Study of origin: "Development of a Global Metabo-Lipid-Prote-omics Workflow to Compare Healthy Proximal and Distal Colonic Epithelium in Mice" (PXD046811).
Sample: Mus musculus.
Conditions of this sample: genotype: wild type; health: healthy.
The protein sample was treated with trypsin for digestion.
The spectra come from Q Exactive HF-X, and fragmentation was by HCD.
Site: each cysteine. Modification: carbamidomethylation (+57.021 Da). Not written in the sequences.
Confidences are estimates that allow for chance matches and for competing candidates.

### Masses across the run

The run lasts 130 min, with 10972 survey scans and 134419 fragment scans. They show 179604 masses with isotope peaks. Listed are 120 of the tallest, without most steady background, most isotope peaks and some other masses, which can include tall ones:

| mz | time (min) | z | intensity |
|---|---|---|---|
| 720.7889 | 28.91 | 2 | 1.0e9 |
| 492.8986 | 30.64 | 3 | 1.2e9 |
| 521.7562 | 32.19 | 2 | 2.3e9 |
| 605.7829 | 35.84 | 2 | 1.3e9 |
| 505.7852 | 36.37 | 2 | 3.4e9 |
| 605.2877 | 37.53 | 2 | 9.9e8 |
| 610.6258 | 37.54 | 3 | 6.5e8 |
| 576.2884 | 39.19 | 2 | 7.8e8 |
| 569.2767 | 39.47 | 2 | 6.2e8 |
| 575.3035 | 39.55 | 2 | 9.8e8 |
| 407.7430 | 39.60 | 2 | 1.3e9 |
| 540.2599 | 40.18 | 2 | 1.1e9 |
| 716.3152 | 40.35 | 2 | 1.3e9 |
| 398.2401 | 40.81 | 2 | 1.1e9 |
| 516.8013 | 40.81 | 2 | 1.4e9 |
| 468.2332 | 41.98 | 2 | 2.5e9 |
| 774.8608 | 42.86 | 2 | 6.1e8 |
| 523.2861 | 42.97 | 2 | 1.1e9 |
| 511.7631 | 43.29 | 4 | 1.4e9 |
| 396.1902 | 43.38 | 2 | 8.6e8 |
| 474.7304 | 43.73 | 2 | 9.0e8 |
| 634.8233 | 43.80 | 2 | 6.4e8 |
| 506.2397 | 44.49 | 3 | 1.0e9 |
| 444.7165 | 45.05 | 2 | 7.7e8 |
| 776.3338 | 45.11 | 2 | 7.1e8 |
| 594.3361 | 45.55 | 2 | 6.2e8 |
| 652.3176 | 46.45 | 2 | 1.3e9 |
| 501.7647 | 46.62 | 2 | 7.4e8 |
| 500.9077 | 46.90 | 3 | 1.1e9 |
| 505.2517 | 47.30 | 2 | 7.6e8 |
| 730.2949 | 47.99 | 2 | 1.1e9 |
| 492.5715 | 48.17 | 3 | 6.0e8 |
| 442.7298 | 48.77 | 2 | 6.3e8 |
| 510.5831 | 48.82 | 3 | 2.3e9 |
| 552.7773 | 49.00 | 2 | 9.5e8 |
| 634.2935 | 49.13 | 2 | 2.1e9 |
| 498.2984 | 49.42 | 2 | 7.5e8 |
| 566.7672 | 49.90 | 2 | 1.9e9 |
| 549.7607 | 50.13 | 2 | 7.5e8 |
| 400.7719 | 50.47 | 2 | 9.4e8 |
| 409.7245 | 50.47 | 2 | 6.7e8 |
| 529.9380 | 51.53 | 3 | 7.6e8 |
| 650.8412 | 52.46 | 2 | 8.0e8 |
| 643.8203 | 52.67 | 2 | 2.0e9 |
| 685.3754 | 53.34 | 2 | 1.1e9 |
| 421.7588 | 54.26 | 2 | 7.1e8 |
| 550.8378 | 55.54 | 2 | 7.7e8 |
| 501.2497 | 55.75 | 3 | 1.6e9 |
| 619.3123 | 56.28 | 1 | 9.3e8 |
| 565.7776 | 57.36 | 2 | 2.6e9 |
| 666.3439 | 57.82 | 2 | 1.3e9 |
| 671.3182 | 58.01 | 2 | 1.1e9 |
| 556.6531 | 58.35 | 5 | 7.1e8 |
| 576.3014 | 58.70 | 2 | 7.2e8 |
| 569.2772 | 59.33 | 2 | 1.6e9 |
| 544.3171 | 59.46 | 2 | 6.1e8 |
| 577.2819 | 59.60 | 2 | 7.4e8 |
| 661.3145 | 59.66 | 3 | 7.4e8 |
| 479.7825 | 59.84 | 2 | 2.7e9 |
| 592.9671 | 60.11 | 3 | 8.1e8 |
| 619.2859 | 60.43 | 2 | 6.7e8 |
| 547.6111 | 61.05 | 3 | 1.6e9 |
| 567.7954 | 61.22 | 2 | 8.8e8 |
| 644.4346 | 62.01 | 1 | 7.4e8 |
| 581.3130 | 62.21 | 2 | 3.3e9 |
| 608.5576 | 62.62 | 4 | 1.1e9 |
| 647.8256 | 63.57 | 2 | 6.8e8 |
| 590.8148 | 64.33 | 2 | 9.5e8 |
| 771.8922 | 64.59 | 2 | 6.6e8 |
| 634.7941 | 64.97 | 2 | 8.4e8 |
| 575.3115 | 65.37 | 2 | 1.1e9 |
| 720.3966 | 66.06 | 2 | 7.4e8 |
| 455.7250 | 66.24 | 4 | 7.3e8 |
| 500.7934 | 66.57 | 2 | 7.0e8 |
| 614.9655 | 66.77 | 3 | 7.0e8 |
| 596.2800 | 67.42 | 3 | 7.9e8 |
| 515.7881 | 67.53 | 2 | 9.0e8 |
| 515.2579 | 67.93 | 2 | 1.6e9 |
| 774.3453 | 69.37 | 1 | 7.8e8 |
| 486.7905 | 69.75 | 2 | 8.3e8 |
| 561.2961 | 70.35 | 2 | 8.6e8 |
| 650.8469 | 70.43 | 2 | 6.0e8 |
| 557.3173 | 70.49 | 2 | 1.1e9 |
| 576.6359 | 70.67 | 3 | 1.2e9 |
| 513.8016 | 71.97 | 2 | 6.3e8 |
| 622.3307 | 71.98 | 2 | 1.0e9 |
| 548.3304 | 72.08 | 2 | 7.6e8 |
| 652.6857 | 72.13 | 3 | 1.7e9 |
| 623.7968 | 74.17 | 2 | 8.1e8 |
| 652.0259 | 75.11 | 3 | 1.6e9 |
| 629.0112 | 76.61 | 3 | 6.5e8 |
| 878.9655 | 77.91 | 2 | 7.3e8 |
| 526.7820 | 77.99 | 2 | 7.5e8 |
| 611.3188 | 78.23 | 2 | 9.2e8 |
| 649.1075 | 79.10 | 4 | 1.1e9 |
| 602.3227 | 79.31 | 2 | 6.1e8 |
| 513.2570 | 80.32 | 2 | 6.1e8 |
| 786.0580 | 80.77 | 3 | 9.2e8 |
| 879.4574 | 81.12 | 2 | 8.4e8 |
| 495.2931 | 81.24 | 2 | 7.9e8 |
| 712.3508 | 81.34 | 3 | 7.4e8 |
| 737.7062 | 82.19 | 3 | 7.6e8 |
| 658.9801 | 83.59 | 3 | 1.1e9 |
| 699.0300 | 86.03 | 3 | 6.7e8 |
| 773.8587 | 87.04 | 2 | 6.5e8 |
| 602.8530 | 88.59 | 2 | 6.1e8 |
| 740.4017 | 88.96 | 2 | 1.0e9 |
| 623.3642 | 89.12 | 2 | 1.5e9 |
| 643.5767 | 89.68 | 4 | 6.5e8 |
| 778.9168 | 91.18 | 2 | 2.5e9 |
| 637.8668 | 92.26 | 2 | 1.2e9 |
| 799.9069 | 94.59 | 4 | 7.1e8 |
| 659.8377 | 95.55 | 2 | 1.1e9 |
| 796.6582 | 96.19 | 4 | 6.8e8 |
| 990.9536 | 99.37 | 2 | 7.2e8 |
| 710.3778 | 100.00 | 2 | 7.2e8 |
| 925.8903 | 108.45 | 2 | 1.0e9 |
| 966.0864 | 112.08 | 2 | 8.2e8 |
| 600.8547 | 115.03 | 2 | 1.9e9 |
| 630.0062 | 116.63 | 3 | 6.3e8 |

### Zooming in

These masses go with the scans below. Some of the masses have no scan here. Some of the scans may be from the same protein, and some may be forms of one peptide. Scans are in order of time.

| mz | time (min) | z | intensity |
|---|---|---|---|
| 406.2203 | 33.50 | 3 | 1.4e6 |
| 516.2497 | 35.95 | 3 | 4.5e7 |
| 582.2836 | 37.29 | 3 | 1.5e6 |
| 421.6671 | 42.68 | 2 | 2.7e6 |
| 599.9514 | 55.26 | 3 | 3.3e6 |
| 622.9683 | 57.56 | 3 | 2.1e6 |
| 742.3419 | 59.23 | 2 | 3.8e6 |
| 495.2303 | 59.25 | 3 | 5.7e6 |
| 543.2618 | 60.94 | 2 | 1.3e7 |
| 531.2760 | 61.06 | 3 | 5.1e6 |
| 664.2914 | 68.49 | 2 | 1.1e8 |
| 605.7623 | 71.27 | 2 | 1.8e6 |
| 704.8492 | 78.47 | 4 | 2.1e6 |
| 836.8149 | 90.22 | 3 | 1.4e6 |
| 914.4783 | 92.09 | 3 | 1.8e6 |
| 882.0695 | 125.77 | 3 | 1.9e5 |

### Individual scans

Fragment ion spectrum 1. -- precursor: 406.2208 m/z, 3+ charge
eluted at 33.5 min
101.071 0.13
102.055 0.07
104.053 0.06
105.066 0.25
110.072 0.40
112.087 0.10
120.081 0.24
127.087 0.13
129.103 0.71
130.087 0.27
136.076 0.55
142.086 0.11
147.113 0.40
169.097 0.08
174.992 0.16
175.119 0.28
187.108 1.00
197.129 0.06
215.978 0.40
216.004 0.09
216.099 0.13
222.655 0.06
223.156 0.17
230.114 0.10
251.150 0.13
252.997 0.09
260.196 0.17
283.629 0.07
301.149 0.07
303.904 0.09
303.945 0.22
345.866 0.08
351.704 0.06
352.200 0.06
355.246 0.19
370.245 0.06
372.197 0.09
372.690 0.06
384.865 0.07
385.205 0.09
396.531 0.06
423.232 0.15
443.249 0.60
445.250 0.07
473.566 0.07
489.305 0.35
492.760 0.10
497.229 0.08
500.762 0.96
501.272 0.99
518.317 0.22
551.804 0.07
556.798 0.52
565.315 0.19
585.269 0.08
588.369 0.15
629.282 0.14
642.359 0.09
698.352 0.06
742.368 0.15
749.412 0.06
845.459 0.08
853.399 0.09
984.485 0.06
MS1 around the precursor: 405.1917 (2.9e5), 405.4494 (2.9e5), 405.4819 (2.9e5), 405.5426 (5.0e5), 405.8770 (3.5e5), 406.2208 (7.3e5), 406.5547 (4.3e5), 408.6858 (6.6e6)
Peak assignments:
  101.071 Q immonium
  112.087 R-17 immonium
  129.103 y1-18
  130.087 y1-17
  147.113 y1
  216.099 b2
  260.196 y2
  370.245 y3-18
  372.197 b3
  423.232 y7^2
  489.305 y4
  492.760 y8-17^2
  556.798 y9-17^2
  565.315 y9^2
  588.369 y5
  629.282 b5
  845.459 y7
Proposed sequence: SQRPCVTQIK - 99%
Source protein: Krueppel-like factor 5 (Klf5, Q9Z0Z7)

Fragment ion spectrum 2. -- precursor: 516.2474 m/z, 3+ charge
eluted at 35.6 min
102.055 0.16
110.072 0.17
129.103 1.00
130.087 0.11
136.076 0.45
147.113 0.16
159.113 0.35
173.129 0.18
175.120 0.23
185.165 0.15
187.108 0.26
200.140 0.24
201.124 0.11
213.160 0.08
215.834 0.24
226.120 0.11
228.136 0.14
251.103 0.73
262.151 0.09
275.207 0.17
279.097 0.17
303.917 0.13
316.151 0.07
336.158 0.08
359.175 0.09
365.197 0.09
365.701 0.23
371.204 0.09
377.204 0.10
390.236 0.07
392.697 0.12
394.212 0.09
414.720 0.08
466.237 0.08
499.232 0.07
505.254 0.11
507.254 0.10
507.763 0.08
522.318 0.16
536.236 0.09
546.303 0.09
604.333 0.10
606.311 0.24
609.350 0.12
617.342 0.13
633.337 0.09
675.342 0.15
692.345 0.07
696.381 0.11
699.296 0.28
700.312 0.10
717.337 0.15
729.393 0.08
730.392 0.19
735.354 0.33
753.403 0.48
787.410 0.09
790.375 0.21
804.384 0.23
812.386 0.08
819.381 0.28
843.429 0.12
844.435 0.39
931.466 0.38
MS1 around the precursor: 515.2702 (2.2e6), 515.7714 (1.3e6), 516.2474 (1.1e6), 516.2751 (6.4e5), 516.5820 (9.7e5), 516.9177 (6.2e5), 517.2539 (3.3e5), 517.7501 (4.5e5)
Peak assignments:
  102.055 E immonium
  129.103 y1-18
  130.087 y1-17
  136.076 Y immonium
  147.113 y1
  187.108 y3-17^2
  275.207 y2
  359.175 y6-18^2
  390.236 y3
  536.236 b4
  606.311 y5
  699.296 b5
  717.337 y6-18
  735.354 y6
  812.386 b6
Proposed sequence: YKEDYIETDDKK - 99%
Source protein: Serine/threonine-protein kinase LMTK2 (Lmtk2, Q3TYD6)

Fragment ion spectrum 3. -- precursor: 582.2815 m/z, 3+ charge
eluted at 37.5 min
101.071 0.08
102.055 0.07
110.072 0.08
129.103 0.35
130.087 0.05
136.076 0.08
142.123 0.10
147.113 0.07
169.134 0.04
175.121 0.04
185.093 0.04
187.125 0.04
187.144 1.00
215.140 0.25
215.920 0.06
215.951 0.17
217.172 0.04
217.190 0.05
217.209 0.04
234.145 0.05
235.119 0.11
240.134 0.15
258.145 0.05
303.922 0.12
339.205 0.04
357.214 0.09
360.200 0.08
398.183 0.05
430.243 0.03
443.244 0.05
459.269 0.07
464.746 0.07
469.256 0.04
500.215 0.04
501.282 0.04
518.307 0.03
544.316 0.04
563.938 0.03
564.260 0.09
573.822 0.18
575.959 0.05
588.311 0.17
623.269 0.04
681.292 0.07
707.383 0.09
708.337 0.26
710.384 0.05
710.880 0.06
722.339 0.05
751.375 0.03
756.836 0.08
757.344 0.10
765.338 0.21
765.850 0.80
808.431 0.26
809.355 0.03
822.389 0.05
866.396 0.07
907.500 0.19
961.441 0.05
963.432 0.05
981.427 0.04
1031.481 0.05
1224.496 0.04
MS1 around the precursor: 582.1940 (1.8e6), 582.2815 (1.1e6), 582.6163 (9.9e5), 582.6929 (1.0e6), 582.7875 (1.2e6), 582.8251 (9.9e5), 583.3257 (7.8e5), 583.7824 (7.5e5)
Peak assignments:
  101.071 Q immonium
  129.103 y1-18
  130.087 y1-17
  147.113 y1
  187.144 a2
  215.140 b2
  234.145 y2
  623.269 y5
  708.337 y13^2
  722.339 y6
  756.836 y14-18^2
  757.344 y14-17^2
  765.850 y14^2
  822.389 y15^2
  1031.481 y9
Proposed sequence: TLDGGNRPPDVTCQSK - 99%
Source protein: Serine/threonine-protein kinase LMTK2 (Lmtk2, Q3TYD6)
Further peaks fit a co-eluting peptide: EKVTYQQLR/2 at m/z 582.82, with b2 258.145, b3 357.214, y4 544.316, y5 707.383, y6 808.431, y7 907.500

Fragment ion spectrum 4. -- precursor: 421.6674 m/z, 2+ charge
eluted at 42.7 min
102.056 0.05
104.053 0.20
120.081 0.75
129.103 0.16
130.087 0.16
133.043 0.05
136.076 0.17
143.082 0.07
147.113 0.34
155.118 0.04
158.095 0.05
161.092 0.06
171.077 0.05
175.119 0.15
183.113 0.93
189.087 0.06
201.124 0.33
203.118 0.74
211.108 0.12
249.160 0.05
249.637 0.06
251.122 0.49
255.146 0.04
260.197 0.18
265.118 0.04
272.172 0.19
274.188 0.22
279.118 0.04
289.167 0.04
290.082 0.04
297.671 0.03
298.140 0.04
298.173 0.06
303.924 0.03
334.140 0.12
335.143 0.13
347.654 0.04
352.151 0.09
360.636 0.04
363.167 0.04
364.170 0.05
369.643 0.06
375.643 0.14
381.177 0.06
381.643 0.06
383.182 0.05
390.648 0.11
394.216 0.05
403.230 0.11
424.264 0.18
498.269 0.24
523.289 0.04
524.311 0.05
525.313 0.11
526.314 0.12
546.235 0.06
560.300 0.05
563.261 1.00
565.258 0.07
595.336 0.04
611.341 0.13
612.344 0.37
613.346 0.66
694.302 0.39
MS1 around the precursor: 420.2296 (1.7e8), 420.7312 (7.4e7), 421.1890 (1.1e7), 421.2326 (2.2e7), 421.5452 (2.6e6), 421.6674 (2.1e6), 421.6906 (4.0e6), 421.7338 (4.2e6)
Peak assignments: nothing assigned
Proposed sequence: no peptide assigned

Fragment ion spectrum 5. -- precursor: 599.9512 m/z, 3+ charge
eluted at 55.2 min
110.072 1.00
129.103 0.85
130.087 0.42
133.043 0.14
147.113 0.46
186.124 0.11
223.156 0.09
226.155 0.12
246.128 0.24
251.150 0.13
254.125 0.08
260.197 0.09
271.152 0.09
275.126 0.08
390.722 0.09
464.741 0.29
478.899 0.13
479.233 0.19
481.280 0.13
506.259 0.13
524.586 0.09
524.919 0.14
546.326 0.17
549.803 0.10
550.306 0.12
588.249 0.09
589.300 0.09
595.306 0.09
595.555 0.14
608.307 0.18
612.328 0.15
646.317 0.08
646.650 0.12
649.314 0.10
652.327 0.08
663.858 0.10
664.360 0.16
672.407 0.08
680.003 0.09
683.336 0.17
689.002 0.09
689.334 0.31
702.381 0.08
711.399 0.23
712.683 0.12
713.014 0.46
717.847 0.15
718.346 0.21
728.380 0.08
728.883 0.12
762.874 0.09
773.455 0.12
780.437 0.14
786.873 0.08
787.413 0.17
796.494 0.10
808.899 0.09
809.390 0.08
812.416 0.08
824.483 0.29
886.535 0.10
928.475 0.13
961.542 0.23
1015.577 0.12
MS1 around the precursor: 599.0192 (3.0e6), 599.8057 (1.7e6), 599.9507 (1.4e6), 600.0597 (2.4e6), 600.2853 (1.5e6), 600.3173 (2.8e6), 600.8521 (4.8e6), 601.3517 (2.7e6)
Peak assignments:
  110.072 H immonium
  133.043 a1
  246.128 a2
  689.334 y14-18^2
  762.874 y15^2
Proposed sequence: CLELGHTGEAGPQAMAR - 60%; or DPHCRDEMAAARGALK - 10%
Different peptides fit this precursor.
Source protein: Phosphoribosylformylglycinamidine synthase (Pfas, Q5SUR0), if the peptide is right
Further peaks fit a co-eluting peptide: GKELTGLGNALK/2 at m/z 600.85, with y1 147.113, b2 186.124, y2 260.197, y7 672.407, y8 773.455, y9 886.535, y10 1015.577

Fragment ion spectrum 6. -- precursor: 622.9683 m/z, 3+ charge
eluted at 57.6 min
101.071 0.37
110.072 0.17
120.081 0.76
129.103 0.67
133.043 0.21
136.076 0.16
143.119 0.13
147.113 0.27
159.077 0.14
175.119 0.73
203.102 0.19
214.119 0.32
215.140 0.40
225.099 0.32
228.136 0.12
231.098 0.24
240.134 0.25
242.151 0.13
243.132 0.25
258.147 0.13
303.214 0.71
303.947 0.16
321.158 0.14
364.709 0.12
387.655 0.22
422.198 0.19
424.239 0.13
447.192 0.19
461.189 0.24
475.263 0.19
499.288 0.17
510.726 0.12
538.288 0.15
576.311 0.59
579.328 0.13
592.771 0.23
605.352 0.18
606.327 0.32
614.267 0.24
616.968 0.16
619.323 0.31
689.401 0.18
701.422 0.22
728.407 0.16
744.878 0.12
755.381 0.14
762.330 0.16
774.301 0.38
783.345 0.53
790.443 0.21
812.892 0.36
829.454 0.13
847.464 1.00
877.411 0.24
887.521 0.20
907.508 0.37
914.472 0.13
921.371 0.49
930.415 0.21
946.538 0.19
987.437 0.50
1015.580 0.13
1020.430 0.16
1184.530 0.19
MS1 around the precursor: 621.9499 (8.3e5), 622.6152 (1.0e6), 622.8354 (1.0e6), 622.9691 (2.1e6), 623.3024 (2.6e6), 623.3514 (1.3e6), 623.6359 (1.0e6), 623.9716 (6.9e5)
Peak assignments:
  120.081 F immonium
  133.043 C(cam) immonium
  175.119 y1
  215.140 int(TI)
  303.214 y2
  387.655 b6^2
  424.239 y8^2
  461.189 b7^2
  475.263 y4
  510.726 b8^2
  576.311 y5
  614.267 b5
  616.968 p-18^3
  689.401 y6
  774.301 b6
  790.443 y7
  829.454 y8-18
  847.464 y8
  921.371 b7
  946.538 y9
  1020.430 b8
Proposed sequence: ERCPACFVGTITGDKR - 99%
Source protein: Phosphoribosylformylglycinamidine synthase (Pfas, Q5SUR0)
Further peaks fit a co-eluting peptide: ASVGFGGSCFQK/2 at m/z 622.79, with y1 147.113, b2 159.077, b3 258.147, y7 783.345, y8 930.415, y9 987.437

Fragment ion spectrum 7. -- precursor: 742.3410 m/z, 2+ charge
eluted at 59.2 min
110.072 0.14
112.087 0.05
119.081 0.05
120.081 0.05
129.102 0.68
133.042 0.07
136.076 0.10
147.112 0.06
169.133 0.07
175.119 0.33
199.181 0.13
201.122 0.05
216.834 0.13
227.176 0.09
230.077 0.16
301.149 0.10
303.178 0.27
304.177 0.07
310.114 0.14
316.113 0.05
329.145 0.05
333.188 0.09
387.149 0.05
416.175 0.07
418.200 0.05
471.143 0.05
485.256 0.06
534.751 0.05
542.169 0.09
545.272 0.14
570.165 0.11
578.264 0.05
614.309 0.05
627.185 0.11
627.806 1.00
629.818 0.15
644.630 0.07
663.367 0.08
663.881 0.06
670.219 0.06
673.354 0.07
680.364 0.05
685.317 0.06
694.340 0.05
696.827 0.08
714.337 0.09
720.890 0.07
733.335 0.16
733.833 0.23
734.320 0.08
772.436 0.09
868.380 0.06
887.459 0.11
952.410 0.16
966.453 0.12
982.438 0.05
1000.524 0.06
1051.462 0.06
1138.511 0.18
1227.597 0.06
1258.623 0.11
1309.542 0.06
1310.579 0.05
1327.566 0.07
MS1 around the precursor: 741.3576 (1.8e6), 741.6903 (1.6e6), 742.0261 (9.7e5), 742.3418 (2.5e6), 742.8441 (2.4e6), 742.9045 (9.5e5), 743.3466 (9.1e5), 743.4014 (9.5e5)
Peak assignments:
  112.087 R-17 immonium
  133.042 C(cam) immonium
  136.076 Y immonium
  175.119 y1
  230.077 b3
  301.149 a4
  329.145 b4
  416.175 b5
  534.751 y7^2
  578.264 y8^2
  627.806 y9^2
  680.364 y4
  685.317 y10^2
  733.335 p-18^2
  733.833 p-17^2
  952.410 y6-17
  1051.462 y7-17
  1138.511 y8-17
  1309.542 b11
Proposed sequence: GGDVSVCEWYRR - 99%
Source protein: Cytochrome c oxidase subunit 6B1 (Cox6b1, P56391)
Further peaks fit a co-eluting peptide: IIEELDVKPDGTR/2 at m/z 742.90, with b2 227.176, y3 333.188, b4 485.256, y8 887.459, y11 1258.623

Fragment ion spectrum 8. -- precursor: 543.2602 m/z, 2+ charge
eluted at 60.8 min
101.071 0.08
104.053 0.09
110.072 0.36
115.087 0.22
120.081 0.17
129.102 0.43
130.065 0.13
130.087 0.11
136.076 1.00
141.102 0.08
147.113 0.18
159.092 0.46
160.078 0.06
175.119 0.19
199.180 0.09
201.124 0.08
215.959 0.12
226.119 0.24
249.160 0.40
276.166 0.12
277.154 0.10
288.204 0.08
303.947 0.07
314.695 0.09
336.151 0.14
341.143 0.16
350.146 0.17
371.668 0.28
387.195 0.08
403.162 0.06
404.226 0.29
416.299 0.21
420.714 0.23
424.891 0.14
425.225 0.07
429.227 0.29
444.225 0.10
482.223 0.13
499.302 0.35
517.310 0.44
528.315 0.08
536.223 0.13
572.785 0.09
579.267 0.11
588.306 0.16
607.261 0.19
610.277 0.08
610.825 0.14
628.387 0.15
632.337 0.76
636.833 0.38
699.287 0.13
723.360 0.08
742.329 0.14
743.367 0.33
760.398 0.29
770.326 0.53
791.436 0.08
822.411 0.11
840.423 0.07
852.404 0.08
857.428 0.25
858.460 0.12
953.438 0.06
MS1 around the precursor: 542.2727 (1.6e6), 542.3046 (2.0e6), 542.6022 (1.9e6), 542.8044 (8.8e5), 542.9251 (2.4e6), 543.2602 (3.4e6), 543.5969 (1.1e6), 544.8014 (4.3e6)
Peak assignments:
  101.071 a1
  110.072 H immonium
  120.081 F immonium
  175.119 y1
  226.119 b2
  276.166 y2
  341.143 b3
Proposed sequence: QPDHGQFTR - 50%
Source protein: Bromodomain containing 10 (Brd10, H3BKP8), if the peptide is right
Further peaks fit a co-eluting peptide: APDHWYPQDLQTR/3 at m/z 542.93, with y3 404.226, y4 517.310, b5 607.261, y5 632.337, y6 760.398, b6 770.326

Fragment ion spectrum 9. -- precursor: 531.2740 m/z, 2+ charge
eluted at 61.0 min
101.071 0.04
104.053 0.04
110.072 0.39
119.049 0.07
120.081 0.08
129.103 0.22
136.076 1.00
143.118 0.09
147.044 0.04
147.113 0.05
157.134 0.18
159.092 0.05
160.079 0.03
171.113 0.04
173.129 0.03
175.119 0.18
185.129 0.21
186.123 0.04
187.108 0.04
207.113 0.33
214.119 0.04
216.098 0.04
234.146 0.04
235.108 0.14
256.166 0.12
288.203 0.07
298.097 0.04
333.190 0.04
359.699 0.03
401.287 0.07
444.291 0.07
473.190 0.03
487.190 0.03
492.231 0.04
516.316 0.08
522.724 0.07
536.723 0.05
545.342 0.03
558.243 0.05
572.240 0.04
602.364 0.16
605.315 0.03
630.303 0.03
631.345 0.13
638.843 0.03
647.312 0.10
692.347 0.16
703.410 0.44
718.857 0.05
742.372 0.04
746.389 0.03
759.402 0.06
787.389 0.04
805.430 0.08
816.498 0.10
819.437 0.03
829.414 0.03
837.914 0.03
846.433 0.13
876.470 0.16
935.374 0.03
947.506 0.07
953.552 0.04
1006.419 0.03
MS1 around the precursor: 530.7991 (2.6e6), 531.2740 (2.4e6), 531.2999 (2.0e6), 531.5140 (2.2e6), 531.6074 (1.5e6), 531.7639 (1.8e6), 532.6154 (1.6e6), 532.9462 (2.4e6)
Peak assignments: nothing assigned
Proposed sequence: no reliable match
Several fragments fit a peptide of similar m/z: GKFAQDVSQDDLIR/3 at m/z 531.28, with y1 175.119, b2 186.123, y2 288.203, b3 333.190, y3 401.287, y4 516.316, y5 631.345, b6 647.312, b7 746.389, y6 759.402, y7 846.433

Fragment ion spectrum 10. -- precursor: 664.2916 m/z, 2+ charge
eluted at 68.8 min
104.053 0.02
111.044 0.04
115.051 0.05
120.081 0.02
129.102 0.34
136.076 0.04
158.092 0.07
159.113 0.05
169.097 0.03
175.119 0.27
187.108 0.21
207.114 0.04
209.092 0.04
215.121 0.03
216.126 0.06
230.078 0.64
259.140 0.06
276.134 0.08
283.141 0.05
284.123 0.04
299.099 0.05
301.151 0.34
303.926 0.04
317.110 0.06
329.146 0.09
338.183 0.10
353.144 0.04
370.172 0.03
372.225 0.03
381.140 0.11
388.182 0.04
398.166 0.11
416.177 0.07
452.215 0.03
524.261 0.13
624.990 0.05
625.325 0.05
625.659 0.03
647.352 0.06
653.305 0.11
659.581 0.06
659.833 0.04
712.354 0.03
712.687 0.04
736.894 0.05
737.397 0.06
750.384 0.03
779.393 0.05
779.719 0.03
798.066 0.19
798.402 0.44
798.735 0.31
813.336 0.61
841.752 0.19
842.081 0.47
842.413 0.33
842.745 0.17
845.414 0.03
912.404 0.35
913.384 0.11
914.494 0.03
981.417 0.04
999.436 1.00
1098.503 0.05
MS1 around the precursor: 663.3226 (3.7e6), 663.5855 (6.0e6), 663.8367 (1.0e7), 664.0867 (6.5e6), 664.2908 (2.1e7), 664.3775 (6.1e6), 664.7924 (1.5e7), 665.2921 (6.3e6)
Relative to scan 7, this peptide measures about 156.10 Da lighter. The peaks in common include that scan's b3, b4, b5 and y1. Moved by the same mass: scan 7's y4 to 524.261 (y3 here).
Peak assignments:
  115.051 b2
  136.076 Y immonium
  158.092 y1-17
  159.113 int(VS-28)
  169.097 int(VS-18)
  175.119 y1
  187.108 int(VS)
  230.078 b3
  301.151 a4
  329.146 b4
  338.183 y2
  388.182 a5
  398.166 b5-18
  416.177 b5
  524.261 y3
  653.305 y4
  813.336 y5
  912.404 y6
  981.417 y7-18
  999.436 y7
  1098.503 y8
Proposed sequence: GGDVSVCEWYR - 99%
Source protein: Cytochrome c oxidase subunit 6B1 (Cox6b1, P56391)

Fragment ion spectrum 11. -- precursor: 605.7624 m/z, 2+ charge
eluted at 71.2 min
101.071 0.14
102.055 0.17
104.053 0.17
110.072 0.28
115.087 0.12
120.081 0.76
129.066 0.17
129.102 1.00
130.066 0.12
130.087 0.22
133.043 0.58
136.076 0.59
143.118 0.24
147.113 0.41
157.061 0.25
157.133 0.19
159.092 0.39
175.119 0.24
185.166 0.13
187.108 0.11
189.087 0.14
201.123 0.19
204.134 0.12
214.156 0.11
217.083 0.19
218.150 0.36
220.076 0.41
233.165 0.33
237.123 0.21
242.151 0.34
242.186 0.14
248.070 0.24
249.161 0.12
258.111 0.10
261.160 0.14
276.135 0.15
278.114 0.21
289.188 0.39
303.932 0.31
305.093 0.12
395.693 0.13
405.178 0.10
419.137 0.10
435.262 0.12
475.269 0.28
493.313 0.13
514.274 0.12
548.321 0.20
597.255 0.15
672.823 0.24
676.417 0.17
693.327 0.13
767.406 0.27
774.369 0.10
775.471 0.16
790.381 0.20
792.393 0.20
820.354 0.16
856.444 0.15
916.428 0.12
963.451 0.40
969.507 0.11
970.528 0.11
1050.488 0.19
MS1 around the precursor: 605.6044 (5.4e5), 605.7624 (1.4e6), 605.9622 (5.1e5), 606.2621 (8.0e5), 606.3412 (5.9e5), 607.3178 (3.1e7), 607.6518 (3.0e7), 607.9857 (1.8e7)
Peak assignments:
  104.053 M immonium
  129.102 y1-18
  130.087 y1-17
  133.043 a1
  147.113 y1
  159.092 W immonium
  201.123 y2-17
  218.150 y2
  220.076 a2
  248.070 b2
  289.188 y3
  305.093 b3
  419.137 b4
  475.269 y4
  597.255 p-17^2
  792.393 y6
  963.451 y8
  1050.488 y9
Proposed sequence: CSGNWMWAAK - 99%
Source protein: Phosphoribosylformylglycinamidine synthase (Pfas, Q5SUR0)

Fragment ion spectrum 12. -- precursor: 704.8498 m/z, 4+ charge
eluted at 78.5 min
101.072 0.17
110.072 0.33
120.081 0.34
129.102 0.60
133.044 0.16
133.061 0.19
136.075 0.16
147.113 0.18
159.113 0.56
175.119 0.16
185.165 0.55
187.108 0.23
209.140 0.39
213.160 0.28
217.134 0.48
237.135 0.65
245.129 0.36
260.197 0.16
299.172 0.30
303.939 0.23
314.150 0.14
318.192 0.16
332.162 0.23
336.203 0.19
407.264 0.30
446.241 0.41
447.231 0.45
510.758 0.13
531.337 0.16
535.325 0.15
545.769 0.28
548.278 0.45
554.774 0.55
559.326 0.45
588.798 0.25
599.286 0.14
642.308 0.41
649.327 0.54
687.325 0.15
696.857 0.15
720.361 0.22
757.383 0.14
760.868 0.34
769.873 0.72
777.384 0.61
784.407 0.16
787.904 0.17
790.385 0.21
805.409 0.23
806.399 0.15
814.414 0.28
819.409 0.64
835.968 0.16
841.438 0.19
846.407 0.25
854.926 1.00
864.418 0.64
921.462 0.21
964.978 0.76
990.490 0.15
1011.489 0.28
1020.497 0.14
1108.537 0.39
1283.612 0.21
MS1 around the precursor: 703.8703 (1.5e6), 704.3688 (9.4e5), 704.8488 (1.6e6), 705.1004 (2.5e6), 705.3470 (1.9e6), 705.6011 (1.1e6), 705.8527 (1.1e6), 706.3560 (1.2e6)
Peak assignments:
  110.072 H immonium
  120.081 F immonium
  175.119 y1
  209.140 a2
  217.134 int(FP-28)
  237.135 b2
  245.129 int(FP)
  314.150 int(PFS-18)
  318.192 b3-18
  332.162 int(PFS)
  336.203 b3
  447.231 y5
  545.769 y12-18^2
  548.278 y6
  554.774 y12^2
  642.308 b11^2
  649.327 y7
  720.361 y8
  760.868 b14-18^2
  769.873 b14^2
  777.384 y9
  784.407 b7
  819.409 b15^2
  846.407 y10-18
  854.926 b16^2
  864.418 y10
  1011.489 y11
  1020.497 b19^2
  1108.537 y12
  1283.612 b11
Proposed sequence: HVVFTAETHNFPTGVAPFSGATTGTGGR - 99%
Source protein: Phosphoribosylformylglycinamidine synthase (Pfas, Q5SUR0)

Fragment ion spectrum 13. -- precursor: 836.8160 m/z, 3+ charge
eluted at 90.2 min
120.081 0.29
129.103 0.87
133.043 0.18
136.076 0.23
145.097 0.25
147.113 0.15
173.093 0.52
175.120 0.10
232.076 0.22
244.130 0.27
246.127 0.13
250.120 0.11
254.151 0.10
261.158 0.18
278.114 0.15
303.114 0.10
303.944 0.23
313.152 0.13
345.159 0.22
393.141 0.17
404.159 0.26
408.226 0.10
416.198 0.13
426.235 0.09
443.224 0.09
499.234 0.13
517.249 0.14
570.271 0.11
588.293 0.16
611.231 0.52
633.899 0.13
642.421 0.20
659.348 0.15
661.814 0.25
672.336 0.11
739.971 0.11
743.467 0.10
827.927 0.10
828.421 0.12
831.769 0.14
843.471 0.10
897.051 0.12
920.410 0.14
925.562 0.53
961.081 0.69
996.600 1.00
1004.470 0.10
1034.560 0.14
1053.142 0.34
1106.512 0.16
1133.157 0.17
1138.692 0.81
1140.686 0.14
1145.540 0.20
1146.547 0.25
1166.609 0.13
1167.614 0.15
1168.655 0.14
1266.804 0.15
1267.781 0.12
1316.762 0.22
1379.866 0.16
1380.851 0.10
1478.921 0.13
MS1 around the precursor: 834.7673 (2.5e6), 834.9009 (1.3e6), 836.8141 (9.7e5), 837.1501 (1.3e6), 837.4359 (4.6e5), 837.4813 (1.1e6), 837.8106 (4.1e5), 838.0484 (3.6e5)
Peak assignments:
  129.103 y1-18
  133.043 C(cam) immonium
  145.097 a2
  147.113 y1
  173.093 b2
  232.076 int(AC)
  244.130 b3
  303.114 int(AAC)
  345.159 int(ACL)
  404.159 b4
  416.198 int(AACL)
  426.235 int(QVTP)
  499.234 b5-18
  517.249 b5
  570.271 b6-18
  633.899 y12^2
  642.421 y6
  739.971 y14^2
  743.467 y7
  897.051 y17^2
  925.562 y18^2
  961.081 y19^2
  996.600 y20^2
  1053.142 y21^2
  1133.157 y22^2
  1138.692 y11
  1379.866 y13
Proposed sequence: TAACLAAGNTVVIKPAQVTPLTALK - 99%
Source protein: Cytosolic 10-formyltetrahydrofolate dehydrogenase (Aldh1l1, Q8R0Y6)

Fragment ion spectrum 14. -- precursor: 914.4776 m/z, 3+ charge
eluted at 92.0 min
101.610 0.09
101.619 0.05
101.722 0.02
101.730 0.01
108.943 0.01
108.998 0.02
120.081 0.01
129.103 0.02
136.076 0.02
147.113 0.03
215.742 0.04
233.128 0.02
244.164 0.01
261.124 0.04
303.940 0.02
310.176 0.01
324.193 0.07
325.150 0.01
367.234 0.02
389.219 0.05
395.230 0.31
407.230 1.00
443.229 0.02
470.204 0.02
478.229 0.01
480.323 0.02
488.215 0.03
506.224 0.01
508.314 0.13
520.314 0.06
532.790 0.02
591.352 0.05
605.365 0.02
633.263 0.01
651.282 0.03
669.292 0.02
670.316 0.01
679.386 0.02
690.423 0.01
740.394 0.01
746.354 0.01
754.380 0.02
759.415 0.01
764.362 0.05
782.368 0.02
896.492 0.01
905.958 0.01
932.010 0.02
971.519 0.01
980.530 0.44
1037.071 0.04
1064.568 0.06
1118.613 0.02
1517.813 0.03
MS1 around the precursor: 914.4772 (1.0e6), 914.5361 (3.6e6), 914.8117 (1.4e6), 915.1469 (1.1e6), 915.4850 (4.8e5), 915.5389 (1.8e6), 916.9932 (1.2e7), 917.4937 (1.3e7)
Peak assignments:
  120.081 F immonium
  136.076 Y immonium
  325.150 b4-18
  443.229 int(PPTF)
  478.229 a5
  488.215 b5-18
  506.224 b5
  532.790 y10^2
  651.282 b6-18
  669.292 b6
  679.386 y7
  754.380 a7
  759.415 y15^2
  764.362 b7-18
  782.368 b7
  932.010 y18^2
  971.519 y19-18^2
  980.530 y19^2
  1037.071 y20^2
  1064.568 y10
  1118.613 y21^2
  1517.813 y15
Proposed sequence: TGPSYYLPPTFPVASVPCKPGGPVPR - 90%
Source protein: Phosphoribosylformylglycinamidine synthase (Pfas, Q5SUR0)

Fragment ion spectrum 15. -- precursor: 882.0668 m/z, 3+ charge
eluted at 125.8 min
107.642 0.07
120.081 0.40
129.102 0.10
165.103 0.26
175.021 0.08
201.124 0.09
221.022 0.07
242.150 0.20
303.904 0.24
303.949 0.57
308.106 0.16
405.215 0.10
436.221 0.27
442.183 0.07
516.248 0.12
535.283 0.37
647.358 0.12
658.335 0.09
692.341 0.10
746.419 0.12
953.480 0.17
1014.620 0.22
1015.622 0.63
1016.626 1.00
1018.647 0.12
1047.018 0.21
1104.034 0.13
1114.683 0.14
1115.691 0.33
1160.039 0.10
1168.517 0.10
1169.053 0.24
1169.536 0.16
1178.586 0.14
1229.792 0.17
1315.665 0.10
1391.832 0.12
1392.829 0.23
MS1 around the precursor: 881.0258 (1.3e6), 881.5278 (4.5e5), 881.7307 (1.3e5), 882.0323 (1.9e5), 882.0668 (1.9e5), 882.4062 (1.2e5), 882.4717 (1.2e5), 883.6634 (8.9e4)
Peak assignments:
  120.081 F immonium
  308.106 b2
  658.335 y12^2
  953.480 y17^2
  1104.034 y19^2
  1160.039 y20-17^2
  1315.665 y12
Proposed sequence: FCEDWMQAFLHGAEAGNPFLFR isolated at M+1 - 55%
Source protein: Protein Njmu-R1 (Q9CYI0), if the peptide is right

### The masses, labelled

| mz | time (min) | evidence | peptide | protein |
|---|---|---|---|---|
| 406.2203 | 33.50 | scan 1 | SQRPCVTQIK | Klf5 |
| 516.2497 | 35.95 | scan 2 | YKEDYIETDDKK | Lmtk2 |
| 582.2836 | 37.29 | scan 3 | TLDGGNRPPDVTCQSK | Lmtk2 |
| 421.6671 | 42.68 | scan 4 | unassigned | - |
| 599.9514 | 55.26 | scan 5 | CLELGHTGEAGPQAMAR (uncertain) | Pfas, if the peptide is right |
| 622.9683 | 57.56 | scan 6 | ERCPACFVGTITGDKR | Pfas |
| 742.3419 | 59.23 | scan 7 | GGDVSVCEWYRR | Cox6b1 |
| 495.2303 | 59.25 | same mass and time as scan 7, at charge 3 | GGDVSVCEWYRR | Cox6b1 |
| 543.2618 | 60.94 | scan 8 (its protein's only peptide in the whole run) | QPDHGQFTR (only a guess) | Brd10, if the peptide is right (rests on one peptide) |
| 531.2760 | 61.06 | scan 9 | unassigned | - |
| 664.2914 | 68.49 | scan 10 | GGDVSVCEWYR | Cox6b1 |
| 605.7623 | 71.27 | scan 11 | CSGNWMWAAK | Pfas |
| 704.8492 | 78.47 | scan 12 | HVVFTAETHNFPTGVAPFSGATTGTGGR | Pfas |
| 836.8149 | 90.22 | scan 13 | TAACLAAGNTVVIKPAQVTPLTALK | Aldh1l1 |
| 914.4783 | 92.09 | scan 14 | TGPSYYLPPTFPVASVPCKPGGPVPR | Pfas |
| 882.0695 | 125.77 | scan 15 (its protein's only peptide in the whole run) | FCEDWMQAFLHGAEAGNPFLFR isolated at M+1 (uncertain) | Protein Njmu-R1 (Q9CYI0), if the peptide is right (rests on one peptide) |

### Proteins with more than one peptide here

- Scans 2 and 3: 2 peptides of Serine/threonine-protein kinase LMTK2 (Lmtk2, Q3TYD6). These scans cover residues 290-301 and 846-861 of its 1471 residues.
- Scans 6, 11, 12 and 14: 4 peptides of Phosphoribosylformylglycinamidine synthase (Pfas, Q5SUR0). These scans cover residues 303-330, 582-597, 763-772 and 1038-1063 of its 1337 residues. Scan 5 may belong here too.
- Scans 7 and 10: 2 peptides of Cytochrome c oxidase subunit 6B1 (Cox6b1, P56391). These scans cover residues 48-59 of its 86 residues.